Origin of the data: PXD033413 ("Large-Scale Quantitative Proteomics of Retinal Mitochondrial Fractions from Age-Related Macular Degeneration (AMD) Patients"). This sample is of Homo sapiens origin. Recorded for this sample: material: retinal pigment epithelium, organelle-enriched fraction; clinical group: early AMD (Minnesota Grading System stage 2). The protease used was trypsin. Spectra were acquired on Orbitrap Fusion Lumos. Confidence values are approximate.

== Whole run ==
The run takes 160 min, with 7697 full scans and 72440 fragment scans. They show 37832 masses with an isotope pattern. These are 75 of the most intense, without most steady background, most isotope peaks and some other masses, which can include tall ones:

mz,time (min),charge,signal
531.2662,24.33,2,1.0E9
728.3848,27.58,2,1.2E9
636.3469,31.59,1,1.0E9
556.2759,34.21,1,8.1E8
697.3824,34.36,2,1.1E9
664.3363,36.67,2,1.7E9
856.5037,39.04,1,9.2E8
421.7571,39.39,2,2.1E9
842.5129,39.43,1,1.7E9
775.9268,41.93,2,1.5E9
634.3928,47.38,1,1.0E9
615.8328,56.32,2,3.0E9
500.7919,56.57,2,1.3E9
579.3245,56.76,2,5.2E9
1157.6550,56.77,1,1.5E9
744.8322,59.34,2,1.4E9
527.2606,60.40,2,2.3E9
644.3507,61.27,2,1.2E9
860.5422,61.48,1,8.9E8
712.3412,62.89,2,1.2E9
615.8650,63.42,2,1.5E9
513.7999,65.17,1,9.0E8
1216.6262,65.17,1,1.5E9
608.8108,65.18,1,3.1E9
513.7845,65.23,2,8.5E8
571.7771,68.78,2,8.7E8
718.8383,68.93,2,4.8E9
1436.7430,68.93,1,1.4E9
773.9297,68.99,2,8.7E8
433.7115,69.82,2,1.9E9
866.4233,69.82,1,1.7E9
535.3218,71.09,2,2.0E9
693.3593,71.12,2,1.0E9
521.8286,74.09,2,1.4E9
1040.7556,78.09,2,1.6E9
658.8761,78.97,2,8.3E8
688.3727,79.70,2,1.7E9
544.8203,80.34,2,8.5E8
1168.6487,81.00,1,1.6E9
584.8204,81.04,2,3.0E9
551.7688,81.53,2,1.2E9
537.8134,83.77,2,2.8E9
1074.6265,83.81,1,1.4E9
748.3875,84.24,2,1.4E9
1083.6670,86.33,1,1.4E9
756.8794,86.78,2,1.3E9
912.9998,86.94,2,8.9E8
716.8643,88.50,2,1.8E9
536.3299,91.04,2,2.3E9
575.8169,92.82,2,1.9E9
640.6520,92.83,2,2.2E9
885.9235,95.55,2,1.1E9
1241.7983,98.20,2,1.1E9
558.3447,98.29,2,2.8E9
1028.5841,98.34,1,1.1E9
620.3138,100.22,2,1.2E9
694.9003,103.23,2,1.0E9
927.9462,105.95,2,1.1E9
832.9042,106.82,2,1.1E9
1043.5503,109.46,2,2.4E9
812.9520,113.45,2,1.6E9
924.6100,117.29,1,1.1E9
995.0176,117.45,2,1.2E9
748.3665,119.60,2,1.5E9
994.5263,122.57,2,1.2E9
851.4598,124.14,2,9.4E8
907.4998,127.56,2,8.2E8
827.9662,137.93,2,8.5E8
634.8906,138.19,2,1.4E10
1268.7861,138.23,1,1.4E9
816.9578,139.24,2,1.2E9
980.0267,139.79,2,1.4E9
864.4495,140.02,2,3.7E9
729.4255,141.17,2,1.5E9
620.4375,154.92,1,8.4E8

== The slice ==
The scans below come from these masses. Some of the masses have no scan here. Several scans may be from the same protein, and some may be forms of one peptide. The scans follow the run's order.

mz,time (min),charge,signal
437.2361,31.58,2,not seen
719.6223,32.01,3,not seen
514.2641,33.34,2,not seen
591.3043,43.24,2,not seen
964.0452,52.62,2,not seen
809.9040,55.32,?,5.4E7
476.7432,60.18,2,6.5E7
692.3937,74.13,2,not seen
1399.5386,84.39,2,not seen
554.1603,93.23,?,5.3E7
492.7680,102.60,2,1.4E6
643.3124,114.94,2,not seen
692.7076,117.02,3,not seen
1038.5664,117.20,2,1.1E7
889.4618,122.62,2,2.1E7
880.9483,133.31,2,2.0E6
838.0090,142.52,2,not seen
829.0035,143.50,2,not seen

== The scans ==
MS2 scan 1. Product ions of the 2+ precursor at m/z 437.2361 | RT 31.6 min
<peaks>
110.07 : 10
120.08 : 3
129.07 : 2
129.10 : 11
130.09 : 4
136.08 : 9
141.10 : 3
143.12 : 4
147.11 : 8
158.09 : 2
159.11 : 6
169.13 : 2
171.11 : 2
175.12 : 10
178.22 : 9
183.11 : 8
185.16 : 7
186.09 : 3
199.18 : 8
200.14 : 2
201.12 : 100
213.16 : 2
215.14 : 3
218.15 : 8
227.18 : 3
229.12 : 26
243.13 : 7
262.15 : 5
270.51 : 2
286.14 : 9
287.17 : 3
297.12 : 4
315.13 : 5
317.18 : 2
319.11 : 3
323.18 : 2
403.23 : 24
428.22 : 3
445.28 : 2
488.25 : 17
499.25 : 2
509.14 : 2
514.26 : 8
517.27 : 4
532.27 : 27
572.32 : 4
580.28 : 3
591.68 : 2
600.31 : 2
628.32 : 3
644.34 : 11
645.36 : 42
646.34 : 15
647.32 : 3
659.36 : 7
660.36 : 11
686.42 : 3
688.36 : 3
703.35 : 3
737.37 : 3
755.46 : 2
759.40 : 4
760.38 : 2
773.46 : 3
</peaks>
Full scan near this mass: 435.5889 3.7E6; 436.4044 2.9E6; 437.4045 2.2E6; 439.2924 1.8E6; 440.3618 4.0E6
Fragment matches: 201.12 = a2+, 645.36 = y6+, 532.27 = y5+, 229.12 = b2+, 403.23 = y4+, 129.10 = y1-H2O+, 199.18 = int LL-CO, 514.26 = y5-H2O+, 218.15 = y2+, 147.11 = y1+, 243.13 = int LE, 315.13 = int EGQ, 130.09 = y1-NH3+, 297.12 = int EGQ-H2O, 227.18 = int LL, 215.14 = int LE-CO, 428.22 = int LEGQ, 186.09 = int GQ, 158.09 = int GQ-CO, 200.14 = y2-H2O+, 323.18 = y6++
Likeliest peptide: DLLEGQAK
P(correct): 80%

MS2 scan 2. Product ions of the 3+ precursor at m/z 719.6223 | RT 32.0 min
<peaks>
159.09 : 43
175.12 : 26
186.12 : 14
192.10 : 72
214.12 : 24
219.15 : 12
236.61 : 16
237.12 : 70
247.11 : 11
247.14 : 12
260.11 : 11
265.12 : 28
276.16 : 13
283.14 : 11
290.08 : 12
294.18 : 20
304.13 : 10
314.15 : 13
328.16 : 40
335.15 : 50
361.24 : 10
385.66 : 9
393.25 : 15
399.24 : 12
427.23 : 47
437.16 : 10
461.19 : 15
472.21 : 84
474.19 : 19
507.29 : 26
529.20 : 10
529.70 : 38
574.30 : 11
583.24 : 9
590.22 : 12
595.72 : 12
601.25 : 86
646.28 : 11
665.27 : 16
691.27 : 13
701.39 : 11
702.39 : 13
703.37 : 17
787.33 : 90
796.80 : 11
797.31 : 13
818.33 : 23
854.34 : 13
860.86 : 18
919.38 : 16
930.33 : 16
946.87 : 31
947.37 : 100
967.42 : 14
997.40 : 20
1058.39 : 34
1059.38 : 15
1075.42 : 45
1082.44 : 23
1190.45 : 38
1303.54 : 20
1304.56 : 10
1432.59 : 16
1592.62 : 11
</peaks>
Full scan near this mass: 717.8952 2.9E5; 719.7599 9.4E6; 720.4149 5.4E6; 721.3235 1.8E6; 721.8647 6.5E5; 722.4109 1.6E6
Fragment matches: 947.37 = y6+, 787.33 = y5+, 601.25 = y4+, 472.21 = y3+, 237.12 = a2+, 335.15 = y2+, 1075.42 = y7+, 159.09 = imm W, 529.70 = y7-NH3++, 1190.45 = y8+, 1058.39 = y7-NH3+, 946.87 = y14++, 265.12 = b2+, 175.12 = y1+, 1082.44 = b9+, 997.40 = y15++, 1303.54 = y9+, 474.19 = y6++, 860.86 = y12++, 1432.59 = y10+, 236.61 = y3++, 930.33 = y6-NH3+, 665.27 = y15+++, 967.42 = b8+, 854.34 = b7+, 797.31 = y11++ isotope, 290.08 = int C(+57.02)E, 595.72 = y8++, 283.14 = b5++, 796.80 = y11++, 1592.62 = y11+, 247.11 = b2-H2O+, 437.16 = b4+, 304.13 = b3-H2O+, 529.20 = y7-H2O++, 385.66 = y5-NH3++, 583.24 = y4-H2O+
Likeliest peptide: YTGDKC(+57.02)ELDQC(+57.02)WEHC(+57.02)R
P(correct): 99%

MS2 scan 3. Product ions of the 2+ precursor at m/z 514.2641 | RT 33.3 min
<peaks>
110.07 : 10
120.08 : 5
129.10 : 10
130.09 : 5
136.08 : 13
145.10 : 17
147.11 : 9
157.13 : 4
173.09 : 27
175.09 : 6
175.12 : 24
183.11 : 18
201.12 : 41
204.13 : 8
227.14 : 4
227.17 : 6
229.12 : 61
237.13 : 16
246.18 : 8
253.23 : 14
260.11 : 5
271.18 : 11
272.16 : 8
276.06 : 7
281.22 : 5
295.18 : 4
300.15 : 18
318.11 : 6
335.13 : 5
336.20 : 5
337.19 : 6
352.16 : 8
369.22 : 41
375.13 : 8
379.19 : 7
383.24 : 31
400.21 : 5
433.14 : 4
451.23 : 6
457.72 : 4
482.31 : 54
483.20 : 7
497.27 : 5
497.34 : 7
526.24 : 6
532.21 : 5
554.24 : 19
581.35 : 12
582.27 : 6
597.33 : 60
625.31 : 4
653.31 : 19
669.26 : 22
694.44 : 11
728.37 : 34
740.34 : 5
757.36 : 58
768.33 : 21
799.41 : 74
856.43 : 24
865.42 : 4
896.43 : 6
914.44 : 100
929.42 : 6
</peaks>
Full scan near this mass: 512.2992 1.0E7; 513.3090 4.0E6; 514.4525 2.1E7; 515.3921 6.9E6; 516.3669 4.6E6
Fragment matches: 914.44 = y8+, 799.41 = y7+, 229.12 = b2+, 597.33 = y5+, 482.31 = y4+, 201.12 = a2+, 728.37 = y6+, 383.24 = y3+, 300.15 = b3+, 237.13 = int VH, 110.07 = imm H, 129.10 = y1-H2O+, 147.11 = y1+, 246.18 = y2+, 352.16 = int DVH, 483.20 = int MDVH, 896.43 = y8-H2O+, 451.23 = int DVHV, 318.11 = int DAM, 130.09 = y1-NH3+, 400.21 = y7++, 336.20 = int VHV, 433.14 = int DAMD, 457.72 = y8++
Likeliest peptide: IDAMDVHVK
P(correct): 99%

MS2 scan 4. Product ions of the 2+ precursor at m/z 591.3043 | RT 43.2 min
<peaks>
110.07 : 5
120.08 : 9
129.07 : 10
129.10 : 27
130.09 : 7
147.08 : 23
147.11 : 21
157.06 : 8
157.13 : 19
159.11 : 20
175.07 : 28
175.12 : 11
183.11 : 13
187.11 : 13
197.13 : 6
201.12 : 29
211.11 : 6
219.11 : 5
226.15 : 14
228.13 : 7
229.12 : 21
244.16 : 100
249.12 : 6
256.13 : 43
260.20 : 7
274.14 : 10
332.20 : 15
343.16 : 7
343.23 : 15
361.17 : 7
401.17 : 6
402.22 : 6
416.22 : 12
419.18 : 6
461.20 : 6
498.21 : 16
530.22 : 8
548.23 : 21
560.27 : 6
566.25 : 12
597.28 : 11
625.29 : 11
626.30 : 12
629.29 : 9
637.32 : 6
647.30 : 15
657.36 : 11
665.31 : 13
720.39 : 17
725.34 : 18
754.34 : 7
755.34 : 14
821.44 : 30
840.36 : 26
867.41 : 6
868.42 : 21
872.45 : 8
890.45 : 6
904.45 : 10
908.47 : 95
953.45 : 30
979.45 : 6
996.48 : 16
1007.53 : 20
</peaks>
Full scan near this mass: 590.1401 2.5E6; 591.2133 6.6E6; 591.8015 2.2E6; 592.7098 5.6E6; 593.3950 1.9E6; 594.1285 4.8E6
Fragment matches: 244.16 = y2+, 908.47 = y8+, 256.13 = b3-H2O+, 821.44 = y7+, 175.07 = b2+, 129.10 = y1-H2O+, 147.08 = a2+, 147.11 = y1+, 1007.53 = y9+, 159.11 = int SV-CO, 720.39 = y6+, 343.23 = y3+, 226.15 = y2-H2O+, 187.11 = int SV, 274.14 = b3+, 120.08 = imm F, 157.06 = b2-H2O+, 343.16 = b4-H2O+, 130.09 = y1-NH3+, 361.17 = b4+, 402.22 = y7-H2O++, 197.13 = int VP, 890.45 = y8-H2O+, 419.18 = int STET, 249.12 = int TF
Likeliest peptide: SSVSTETFVPK
P(correct): 99%

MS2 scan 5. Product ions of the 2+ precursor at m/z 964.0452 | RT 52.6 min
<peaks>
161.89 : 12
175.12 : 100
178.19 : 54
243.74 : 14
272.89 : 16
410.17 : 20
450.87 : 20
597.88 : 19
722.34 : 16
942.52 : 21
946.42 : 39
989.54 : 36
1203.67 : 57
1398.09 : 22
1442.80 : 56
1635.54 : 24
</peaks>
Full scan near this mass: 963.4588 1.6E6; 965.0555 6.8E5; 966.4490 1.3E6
Fragment matches: 175.12 = y1+, 1203.67 = y12+, 1442.80 = y15+, 989.54 = b10+
Likeliest peptide: LQSRPAAPPAPGPGQLTLR
P(correct): 60%

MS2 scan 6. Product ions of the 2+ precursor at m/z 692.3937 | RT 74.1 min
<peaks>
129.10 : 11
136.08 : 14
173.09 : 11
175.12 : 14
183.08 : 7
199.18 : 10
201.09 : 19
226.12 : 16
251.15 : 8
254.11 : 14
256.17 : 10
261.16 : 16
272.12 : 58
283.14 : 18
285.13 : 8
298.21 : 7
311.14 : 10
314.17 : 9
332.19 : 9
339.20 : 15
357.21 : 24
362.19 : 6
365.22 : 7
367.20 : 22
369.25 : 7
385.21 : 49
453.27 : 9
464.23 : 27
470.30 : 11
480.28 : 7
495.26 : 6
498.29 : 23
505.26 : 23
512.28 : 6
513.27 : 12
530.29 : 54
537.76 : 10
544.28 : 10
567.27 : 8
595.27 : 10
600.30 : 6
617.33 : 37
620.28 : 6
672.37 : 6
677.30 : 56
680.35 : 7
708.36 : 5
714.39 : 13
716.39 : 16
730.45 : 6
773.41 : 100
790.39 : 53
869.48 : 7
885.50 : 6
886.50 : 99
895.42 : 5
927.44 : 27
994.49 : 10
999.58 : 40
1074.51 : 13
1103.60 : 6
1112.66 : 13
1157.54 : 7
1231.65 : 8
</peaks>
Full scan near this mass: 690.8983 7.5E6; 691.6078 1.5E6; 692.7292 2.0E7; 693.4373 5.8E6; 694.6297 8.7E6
Fragment matches: 773.41 = y8+, 886.50 = y9+, 272.12 = b3+, 530.29 = y5+, 385.21 = b4+, 999.58 = y10+, 617.33 = y6+, 357.21 = a4+, 498.29 = b5+, 367.20 = b4-H2O+, 201.09 = b2+, 261.16 = y2+, 716.39 = y7+, 254.11 = b3-H2O+, 1112.66 = y11+, 513.27 = y5-NH3+, 470.30 = a5+, 173.09 = a2+, 129.10 = y1-H2O+, 256.17 = int AAL, 332.19 = y3+, 480.28 = b5-H2O+, 183.08 = b2-H2O+, 298.21 = int ALI, 369.25 = int AALI, 869.48 = y9-NH3+, 512.28 = y5-H2O+
Likeliest peptide: EAALILGVSPTANK
P(correct): 99%
Another precursor seems to contribute: FYFHLGDAMQR [z=2] - 175.12 = y1+, 311.14 = b2+, 505.26 = y4+, 620.28 = y5+, 677.30 = y6+, 790.39 = y7+, 927.44 = y8+, 1074.51 = y9+

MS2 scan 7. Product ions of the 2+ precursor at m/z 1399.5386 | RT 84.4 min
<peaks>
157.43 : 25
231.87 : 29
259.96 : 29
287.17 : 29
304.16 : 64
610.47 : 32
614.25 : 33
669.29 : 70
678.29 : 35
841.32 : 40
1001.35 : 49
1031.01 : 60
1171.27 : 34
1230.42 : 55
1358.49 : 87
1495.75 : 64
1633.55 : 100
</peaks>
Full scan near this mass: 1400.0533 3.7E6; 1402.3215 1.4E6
Fragment matches: 1633.55 = y14+, 1358.49 = y12+, 669.29 = y5+, 304.16 = y2+, 1230.42 = y10+, 1001.35 = y8+, 841.32 = y7+, 678.29 = b6-H2O+
Likeliest peptide: TSLC(+57.02)YAPSWVC(+57.02)DGANDC(+57.02)GDYSDER
P(correct): 90%

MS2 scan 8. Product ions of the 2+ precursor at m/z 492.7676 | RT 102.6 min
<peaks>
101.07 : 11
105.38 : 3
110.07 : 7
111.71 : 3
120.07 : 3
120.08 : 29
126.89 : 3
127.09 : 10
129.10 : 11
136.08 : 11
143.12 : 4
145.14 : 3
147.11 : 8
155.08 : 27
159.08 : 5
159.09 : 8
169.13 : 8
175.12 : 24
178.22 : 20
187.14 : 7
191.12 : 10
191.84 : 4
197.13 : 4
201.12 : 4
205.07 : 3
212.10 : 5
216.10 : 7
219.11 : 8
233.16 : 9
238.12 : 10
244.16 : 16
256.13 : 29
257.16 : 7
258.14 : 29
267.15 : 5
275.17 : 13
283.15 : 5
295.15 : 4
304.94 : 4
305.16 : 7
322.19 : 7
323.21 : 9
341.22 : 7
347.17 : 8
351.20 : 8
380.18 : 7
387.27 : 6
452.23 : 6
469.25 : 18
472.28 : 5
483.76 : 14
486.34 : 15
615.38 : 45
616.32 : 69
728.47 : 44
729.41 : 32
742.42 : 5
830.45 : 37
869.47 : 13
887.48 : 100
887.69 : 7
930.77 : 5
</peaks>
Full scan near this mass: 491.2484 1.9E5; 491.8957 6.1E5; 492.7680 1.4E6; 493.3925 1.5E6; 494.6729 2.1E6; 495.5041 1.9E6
Fragment matches: 887.48 = y7+, 616.32 = y4+, 830.45 = y6+, 729.41 = y5+, 256.13 = b3+, 120.08 = imm F, 155.08 = b2+, 175.12 = y1+, 469.25 = y3+, 483.76 = precursor-H2O++, 869.47 = y7-H2O+, 127.09 = a2+, 238.12 = b3-H2O+, 351.20 = b4-H2O+, 305.16 = y2-NH3+, 322.19 = y2+, 452.23 = y3-NH3+, 159.08 = int GT, 267.15 = int FF-CO, 295.15 = int FF
Likeliest peptide: PGTIFFFR
P(correct): 99%

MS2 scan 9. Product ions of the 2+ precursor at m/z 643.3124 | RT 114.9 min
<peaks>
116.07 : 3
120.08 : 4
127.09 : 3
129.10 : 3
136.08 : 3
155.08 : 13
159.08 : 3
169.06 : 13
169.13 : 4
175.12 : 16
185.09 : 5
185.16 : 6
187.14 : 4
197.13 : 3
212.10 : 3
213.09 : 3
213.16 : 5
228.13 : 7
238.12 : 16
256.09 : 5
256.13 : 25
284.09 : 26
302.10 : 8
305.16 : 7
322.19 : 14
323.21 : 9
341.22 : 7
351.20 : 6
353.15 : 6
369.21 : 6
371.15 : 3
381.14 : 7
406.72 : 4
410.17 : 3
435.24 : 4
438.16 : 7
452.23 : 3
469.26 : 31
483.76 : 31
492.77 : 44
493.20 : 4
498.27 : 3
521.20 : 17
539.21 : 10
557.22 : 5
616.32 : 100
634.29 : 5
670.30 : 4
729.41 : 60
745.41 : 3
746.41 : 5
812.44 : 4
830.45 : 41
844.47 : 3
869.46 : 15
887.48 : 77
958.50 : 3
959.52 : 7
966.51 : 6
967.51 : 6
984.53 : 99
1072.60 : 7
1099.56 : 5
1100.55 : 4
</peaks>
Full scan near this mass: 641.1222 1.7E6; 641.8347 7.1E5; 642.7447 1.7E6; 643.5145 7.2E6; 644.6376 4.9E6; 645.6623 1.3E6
Against scan 8, the neutral mass is about 301.09 Da heavier. Shared peaks include scan 8's y1+, y2+, y3+, y4+, y5+, y6+ and y7+. Shifted by that mass: that scan's b3+ to 557.22 (b6+ here).
Fragment matches: 616.32 = y4+, 984.53 = y8+, 887.48 = y7+, 729.41 = y5+, 492.77 = y8++, 830.45 = y6+, 483.76 = y8-H2O++, 469.26 = y3+, 284.09 = b3-H2O+, 256.13 = int PGT, 238.12 = int PGT-H2O, 175.12 = y1+, 869.46 = y7-H2O+, 322.19 = y2+, 169.06 = b2-H2O+, 155.08 = int PG, 539.21 = b6-H2O+, 302.10 = b3+, 381.14 = b4-H2O+, 305.16 = y2-NH3+, 438.16 = b5-H2O+, 967.51 = y8-NH3+, 369.21 = int PGTI, 966.51 = y8-H2O+, 557.22 = b6+, 185.09 = int DP-CO, 1099.56 = y9+, 670.30 = b7+, 120.08 = imm F, 435.24 = y7-H2O++, 812.44 = y6-H2O+, 406.72 = y6-H2O++, 127.09 = int PG-CO, 452.23 = y3-NH3+, 213.09 = int DP, 371.15 = int DPGT, 159.08 = a2+
Likeliest peptide: EGDPGTIFFFR
P(correct): 99%

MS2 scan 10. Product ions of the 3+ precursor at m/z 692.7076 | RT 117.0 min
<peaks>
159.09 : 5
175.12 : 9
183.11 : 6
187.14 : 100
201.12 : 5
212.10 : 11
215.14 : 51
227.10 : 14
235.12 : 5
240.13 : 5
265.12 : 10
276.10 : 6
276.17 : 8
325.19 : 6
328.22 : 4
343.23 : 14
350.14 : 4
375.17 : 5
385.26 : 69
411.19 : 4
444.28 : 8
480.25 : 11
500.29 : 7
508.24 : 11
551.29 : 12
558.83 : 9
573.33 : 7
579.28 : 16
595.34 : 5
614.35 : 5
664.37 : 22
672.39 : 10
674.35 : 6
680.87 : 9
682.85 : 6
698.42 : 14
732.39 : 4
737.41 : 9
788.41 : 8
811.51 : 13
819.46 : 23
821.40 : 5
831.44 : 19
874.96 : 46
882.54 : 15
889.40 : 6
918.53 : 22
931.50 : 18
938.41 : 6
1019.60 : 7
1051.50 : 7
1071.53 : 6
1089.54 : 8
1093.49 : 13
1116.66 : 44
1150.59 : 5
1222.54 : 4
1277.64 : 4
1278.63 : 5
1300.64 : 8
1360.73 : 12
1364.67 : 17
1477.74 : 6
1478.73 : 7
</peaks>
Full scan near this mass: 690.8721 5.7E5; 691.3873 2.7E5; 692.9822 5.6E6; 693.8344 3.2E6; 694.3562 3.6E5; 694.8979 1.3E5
Fragment matches: 187.14 = a2+, 385.26 = y3+, 215.14 = b2+, 874.96 = y16++, 1116.66 = y10+, 831.44 = b8+, 931.50 = y17++, 882.54 = y8+, 698.42 = y6+, 227.10 = int EP, 811.51 = y7+, 1360.73 = y12+, 175.12 = y1+, 680.87 = y12++, 558.83 = y10++, 737.41 = y13++, 1019.60 = y9+, 500.29 = y4+, 276.10 = int SGM, 183.11 = int IS-H2O, 201.12 = int IS, 235.12 = int PH, 614.35 = y11-H2O++, 328.22 = b3+
Likeliest peptide: TLISGMIDEPHAIVVDPLR
P(correct): 99%
Another precursor seems to contribute: FKPSYVHSFGLTPNYIVFVETPVK [z=4] - 276.17 = b2+, 343.23 = y3+, 444.28 = y4+, 573.33 = y5+, 672.39 = y6+, 819.46 = y7+, 918.53 = y8+

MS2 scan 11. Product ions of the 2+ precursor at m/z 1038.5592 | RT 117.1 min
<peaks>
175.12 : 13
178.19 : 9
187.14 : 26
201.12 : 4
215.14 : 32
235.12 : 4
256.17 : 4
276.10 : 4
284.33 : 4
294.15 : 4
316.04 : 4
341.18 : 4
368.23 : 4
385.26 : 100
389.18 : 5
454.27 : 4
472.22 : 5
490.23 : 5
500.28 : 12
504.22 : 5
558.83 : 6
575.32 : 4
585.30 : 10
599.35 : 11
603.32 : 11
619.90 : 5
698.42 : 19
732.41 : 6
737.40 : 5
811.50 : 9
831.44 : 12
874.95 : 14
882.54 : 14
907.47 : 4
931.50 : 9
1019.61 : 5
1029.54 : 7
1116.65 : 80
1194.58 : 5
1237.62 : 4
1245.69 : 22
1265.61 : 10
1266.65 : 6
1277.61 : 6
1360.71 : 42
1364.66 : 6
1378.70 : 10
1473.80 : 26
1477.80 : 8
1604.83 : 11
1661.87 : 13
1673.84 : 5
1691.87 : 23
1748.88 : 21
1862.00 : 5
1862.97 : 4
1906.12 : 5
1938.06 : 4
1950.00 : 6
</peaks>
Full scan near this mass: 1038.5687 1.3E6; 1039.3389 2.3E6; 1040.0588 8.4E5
Same neutral mass as scan 10, at another charge and at about the same time. The peaks in common include that scan's y8+, y9+, y10+, y10++, y12+, y13++, y16++ and y17++.
Fragment matches: 385.26 = y3+, 1116.65 = y10+, 1360.71 = y12+, 215.14 = b2+, 187.14 = a2+, 1473.80 = y13+, 1691.87 = b16+, 1245.69 = y11+, 1748.88 = y16+, 698.42 = y6+, 882.54 = y8+, 874.95 = y16++, 1661.87 = y15+, 175.12 = y1+, 831.44 = b8+, 500.28 = y4+, 603.32 = b6+, 599.35 = y5+, 1604.83 = y14+, 1265.61 = b12+, 1378.70 = b13+, 585.30 = b6-H2O+, 811.50 = y7+, 931.50 = y17++, 1029.54 = precursor-H2O++, 558.83 = y10++, 389.18 = int ISGM, 737.40 = y13++, 1673.84 = b16-H2O+, 1862.00 = y17+, 1019.61 = y9+, 1194.58 = b11+, 454.27 = b5-H2O+, 276.10 = int SGM, 1237.62 = a12+, 368.23 = y3-NH3+, 201.12 = int IS, 575.32 = a6+, 235.12 = int PH
Likeliest peptide: TLISGMIDEPHAIVVDPLR
P(correct): 99%

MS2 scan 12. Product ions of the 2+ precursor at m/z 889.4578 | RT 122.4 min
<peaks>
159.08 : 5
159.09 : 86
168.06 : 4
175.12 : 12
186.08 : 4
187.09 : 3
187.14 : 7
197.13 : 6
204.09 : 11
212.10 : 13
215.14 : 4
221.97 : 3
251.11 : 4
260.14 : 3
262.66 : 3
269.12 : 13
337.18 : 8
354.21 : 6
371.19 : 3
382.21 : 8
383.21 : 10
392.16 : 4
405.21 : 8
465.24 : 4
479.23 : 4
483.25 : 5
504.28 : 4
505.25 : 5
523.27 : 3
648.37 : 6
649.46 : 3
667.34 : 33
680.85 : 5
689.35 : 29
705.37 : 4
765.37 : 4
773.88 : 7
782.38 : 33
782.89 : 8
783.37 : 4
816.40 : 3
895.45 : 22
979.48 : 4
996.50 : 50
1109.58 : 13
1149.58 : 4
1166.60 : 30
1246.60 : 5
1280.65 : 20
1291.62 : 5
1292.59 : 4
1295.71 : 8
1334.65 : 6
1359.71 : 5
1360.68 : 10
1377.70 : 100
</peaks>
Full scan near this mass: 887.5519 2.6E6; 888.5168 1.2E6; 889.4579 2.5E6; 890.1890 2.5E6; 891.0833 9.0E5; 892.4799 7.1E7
Fragment matches: 1377.70 = y12+, 159.09 = imm W, 996.50 = y8+, 667.34 = y5+, 1166.60 = y10+, 689.35 = y12++, 895.45 = y7+, 1280.65 = y11+, 1109.58 = y9+, 212.10 = int PN, 269.12 = int PNG, 175.12 = y1+, 1360.68 = y12-NH3+, 383.21 = b3-H2O+, 405.21 = y3+, 382.21 = int PNGL, 187.14 = a2+, 773.88 = y13-NH3++, 197.13 = b2-H2O+, 680.85 = y12-NH3++, 483.25 = int PNGLT, 504.28 = y4+, 979.48 = y8-NH3+, 1149.58 = y10-NH3+, 215.14 = b2+
Likeliest peptide: ITWPNGLTLDYVTER
P(correct): 99%

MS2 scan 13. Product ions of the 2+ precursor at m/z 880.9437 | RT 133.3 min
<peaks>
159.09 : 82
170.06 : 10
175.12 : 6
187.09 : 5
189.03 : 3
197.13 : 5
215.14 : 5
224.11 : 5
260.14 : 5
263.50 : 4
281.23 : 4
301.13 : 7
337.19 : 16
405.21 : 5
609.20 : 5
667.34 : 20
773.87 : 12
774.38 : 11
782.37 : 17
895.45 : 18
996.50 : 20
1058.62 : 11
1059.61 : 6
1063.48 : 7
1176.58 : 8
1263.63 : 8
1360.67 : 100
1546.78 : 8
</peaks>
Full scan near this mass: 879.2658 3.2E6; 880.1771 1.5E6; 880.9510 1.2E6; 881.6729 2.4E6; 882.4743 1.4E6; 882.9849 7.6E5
Compared with scan 12, this peptide measures about 17.03 Da lighter. Shared peaks include that scan's b2+, y1+, y3+, y5+, y7+ and y8+. Moved by the same mass: scan 12's y11+ to 1263.63, y12+ to 1360.67.
Fragment matches: 1360.67 = y12+, 159.09 = imm W, 996.50 = y8+, 667.34 = y5+, 895.45 = y7+, 782.37 = y6+, 773.87 = y13++, 1263.63 = y11+, 175.12 = y1+, 215.14 = b2+, 197.13 = b2-H2O+, 405.21 = y3+
Likeliest peptide: ITWPN(-17.03)GLTLDYVTER
P(correct): 70%

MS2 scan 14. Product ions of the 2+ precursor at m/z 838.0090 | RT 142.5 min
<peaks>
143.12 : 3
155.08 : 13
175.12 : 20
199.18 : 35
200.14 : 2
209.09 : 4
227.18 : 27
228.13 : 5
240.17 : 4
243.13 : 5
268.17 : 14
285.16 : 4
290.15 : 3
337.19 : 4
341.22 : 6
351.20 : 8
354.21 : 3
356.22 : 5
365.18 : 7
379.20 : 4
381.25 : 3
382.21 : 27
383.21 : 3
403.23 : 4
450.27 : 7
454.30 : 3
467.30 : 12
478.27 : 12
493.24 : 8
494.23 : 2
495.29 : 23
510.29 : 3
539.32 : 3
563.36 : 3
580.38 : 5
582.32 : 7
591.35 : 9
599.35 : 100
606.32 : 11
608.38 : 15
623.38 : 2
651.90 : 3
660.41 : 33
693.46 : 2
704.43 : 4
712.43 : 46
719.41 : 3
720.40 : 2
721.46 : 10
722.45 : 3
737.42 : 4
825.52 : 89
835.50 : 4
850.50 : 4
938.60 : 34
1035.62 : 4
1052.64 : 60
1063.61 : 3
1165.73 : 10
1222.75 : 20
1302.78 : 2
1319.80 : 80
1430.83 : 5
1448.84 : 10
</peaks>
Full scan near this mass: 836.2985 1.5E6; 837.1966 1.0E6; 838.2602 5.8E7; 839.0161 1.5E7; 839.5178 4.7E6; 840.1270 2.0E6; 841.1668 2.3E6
Fragment matches: 599.35 = y5+, 825.52 = y7+, 1319.80 = y12+, 1052.64 = y9+, 712.43 = y6+, 199.18 = a2+, 938.60 = y8+, 660.41 = y12++, 382.21 = int PGLN, 227.18 = b2+, 495.29 = int PGLNI, 1222.75 = y11+, 175.12 = y1+, 608.38 = int PGLNIL, 268.17 = int PGL, 155.08 = int PG, 1448.84 = y13+, 1165.73 = y10+, 582.32 = y5-NH3+, 341.22 = int LNI, 356.22 = b3+, 243.13 = int LE, 228.13 = int LN, 1430.83 = y13-H2O+, 403.23 = y3+, 850.50 = b8+, 285.16 = int GLN, 737.42 = b7+, 1035.62 = y9-NH3+, 454.30 = int LNIL, 290.15 = y2+, 651.90 = y12-NH3++, 510.29 = b5+, 719.41 = b7-H2O+, 623.38 = b6+, 720.40 = b7-NH3+, 1302.78 = y12-NH3+, 200.14 = int LN-CO
Likeliest peptide: ILEPGLNILIPVLDR
P(correct): 99%

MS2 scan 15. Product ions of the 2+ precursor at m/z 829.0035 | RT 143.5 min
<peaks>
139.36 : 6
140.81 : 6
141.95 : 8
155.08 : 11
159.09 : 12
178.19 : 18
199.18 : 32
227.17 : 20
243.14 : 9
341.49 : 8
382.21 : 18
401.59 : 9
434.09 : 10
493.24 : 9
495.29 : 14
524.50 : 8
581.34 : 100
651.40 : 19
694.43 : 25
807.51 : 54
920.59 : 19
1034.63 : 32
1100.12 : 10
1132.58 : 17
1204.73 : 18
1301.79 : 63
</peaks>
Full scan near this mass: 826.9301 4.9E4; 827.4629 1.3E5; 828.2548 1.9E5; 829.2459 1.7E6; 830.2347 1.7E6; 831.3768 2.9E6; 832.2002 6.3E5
Relative to scan 14, the neutral mass is about 18.01 Da lighter. Recurring here: scan 14's b2+. Moved by the same mass: scan 14's y5+ to 581.34, y6+ to 694.43, y7+ to 807.51, y8+ to 920.59, y9+ to 1034.63.
Fragment matches: 581.34 = y5+, 1301.79 = y12+, 807.51 = y7+, 1034.63 = y9+, 199.18 = a2+, 694.43 = y6+, 227.17 = b2+, 920.59 = y8+, 651.40 = y12++, 1204.73 = y11+, 382.21 = int PGLN, 495.29 = int PGLNI, 155.08 = int PG, 243.14 = int LE
Likeliest peptide: ILEPGLNILIPVLD(-18.01)R
P(correct): 80%

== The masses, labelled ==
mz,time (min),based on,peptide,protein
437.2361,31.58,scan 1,DLLEGQAK (uncertain),"DNAJC19, if the peptide is right"
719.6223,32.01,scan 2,YTGDKC(+57.02)ELDQC(+57.02)WEHC(+57.02)R,LRP1
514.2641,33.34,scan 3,IDAMDVHVK,LRP1
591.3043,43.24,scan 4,SSVSTETFVPK,RMND1
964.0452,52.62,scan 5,LQSRPAAPPAPGPGQLTLR (uncertain),"VAT1, if the peptide is right"
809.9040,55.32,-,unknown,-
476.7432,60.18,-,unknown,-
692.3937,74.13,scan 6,EAALILGVSPTANK,DNAJC19
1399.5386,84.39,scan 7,TSLC(+57.02)YAPSWVC(+57.02)DGANDC(+57.02)GDYSDER,LRP1
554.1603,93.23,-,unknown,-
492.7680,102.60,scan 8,PGTIFFFR,RMND1
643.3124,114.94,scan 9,EGDPGTIFFFR,RMND1
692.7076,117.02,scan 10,TLISGMIDEPHAIVVDPLR,LRP1
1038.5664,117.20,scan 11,TLISGMIDEPHAIVVDPLR,LRP1
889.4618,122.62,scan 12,ITWPNGLTLDYVTER,LRP1
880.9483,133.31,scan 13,ITWPN(-17.03)GLTLDYVTER (uncertain),"LRP1, if the peptide is right"
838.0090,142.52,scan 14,ILEPGLNILIPVLDR,STOML2
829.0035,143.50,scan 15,ILEPGLNILIPVLD(-18.01)R (uncertain),"STOML2, if the peptide is right"

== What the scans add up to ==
- Scans 2, 3, 7, 10, 11 and 12: 5 peptides of Prolow-density lipoprotein receptor-related protein 1 (LRP1, Q07954). These scans cover residues 2663-2686, 3188-3202, 3902-3910, 3994-4012 and 4226-4241 of its 4544 residues. Scan 13 may belong here too.
- Scans 4, 8 and 9: 3 peptides of Required for meiotic nuclear division protein 1 homolog (RMND1, Q9NWS8). These scans cover residues 128-138 and 220-230 of its 449 residues.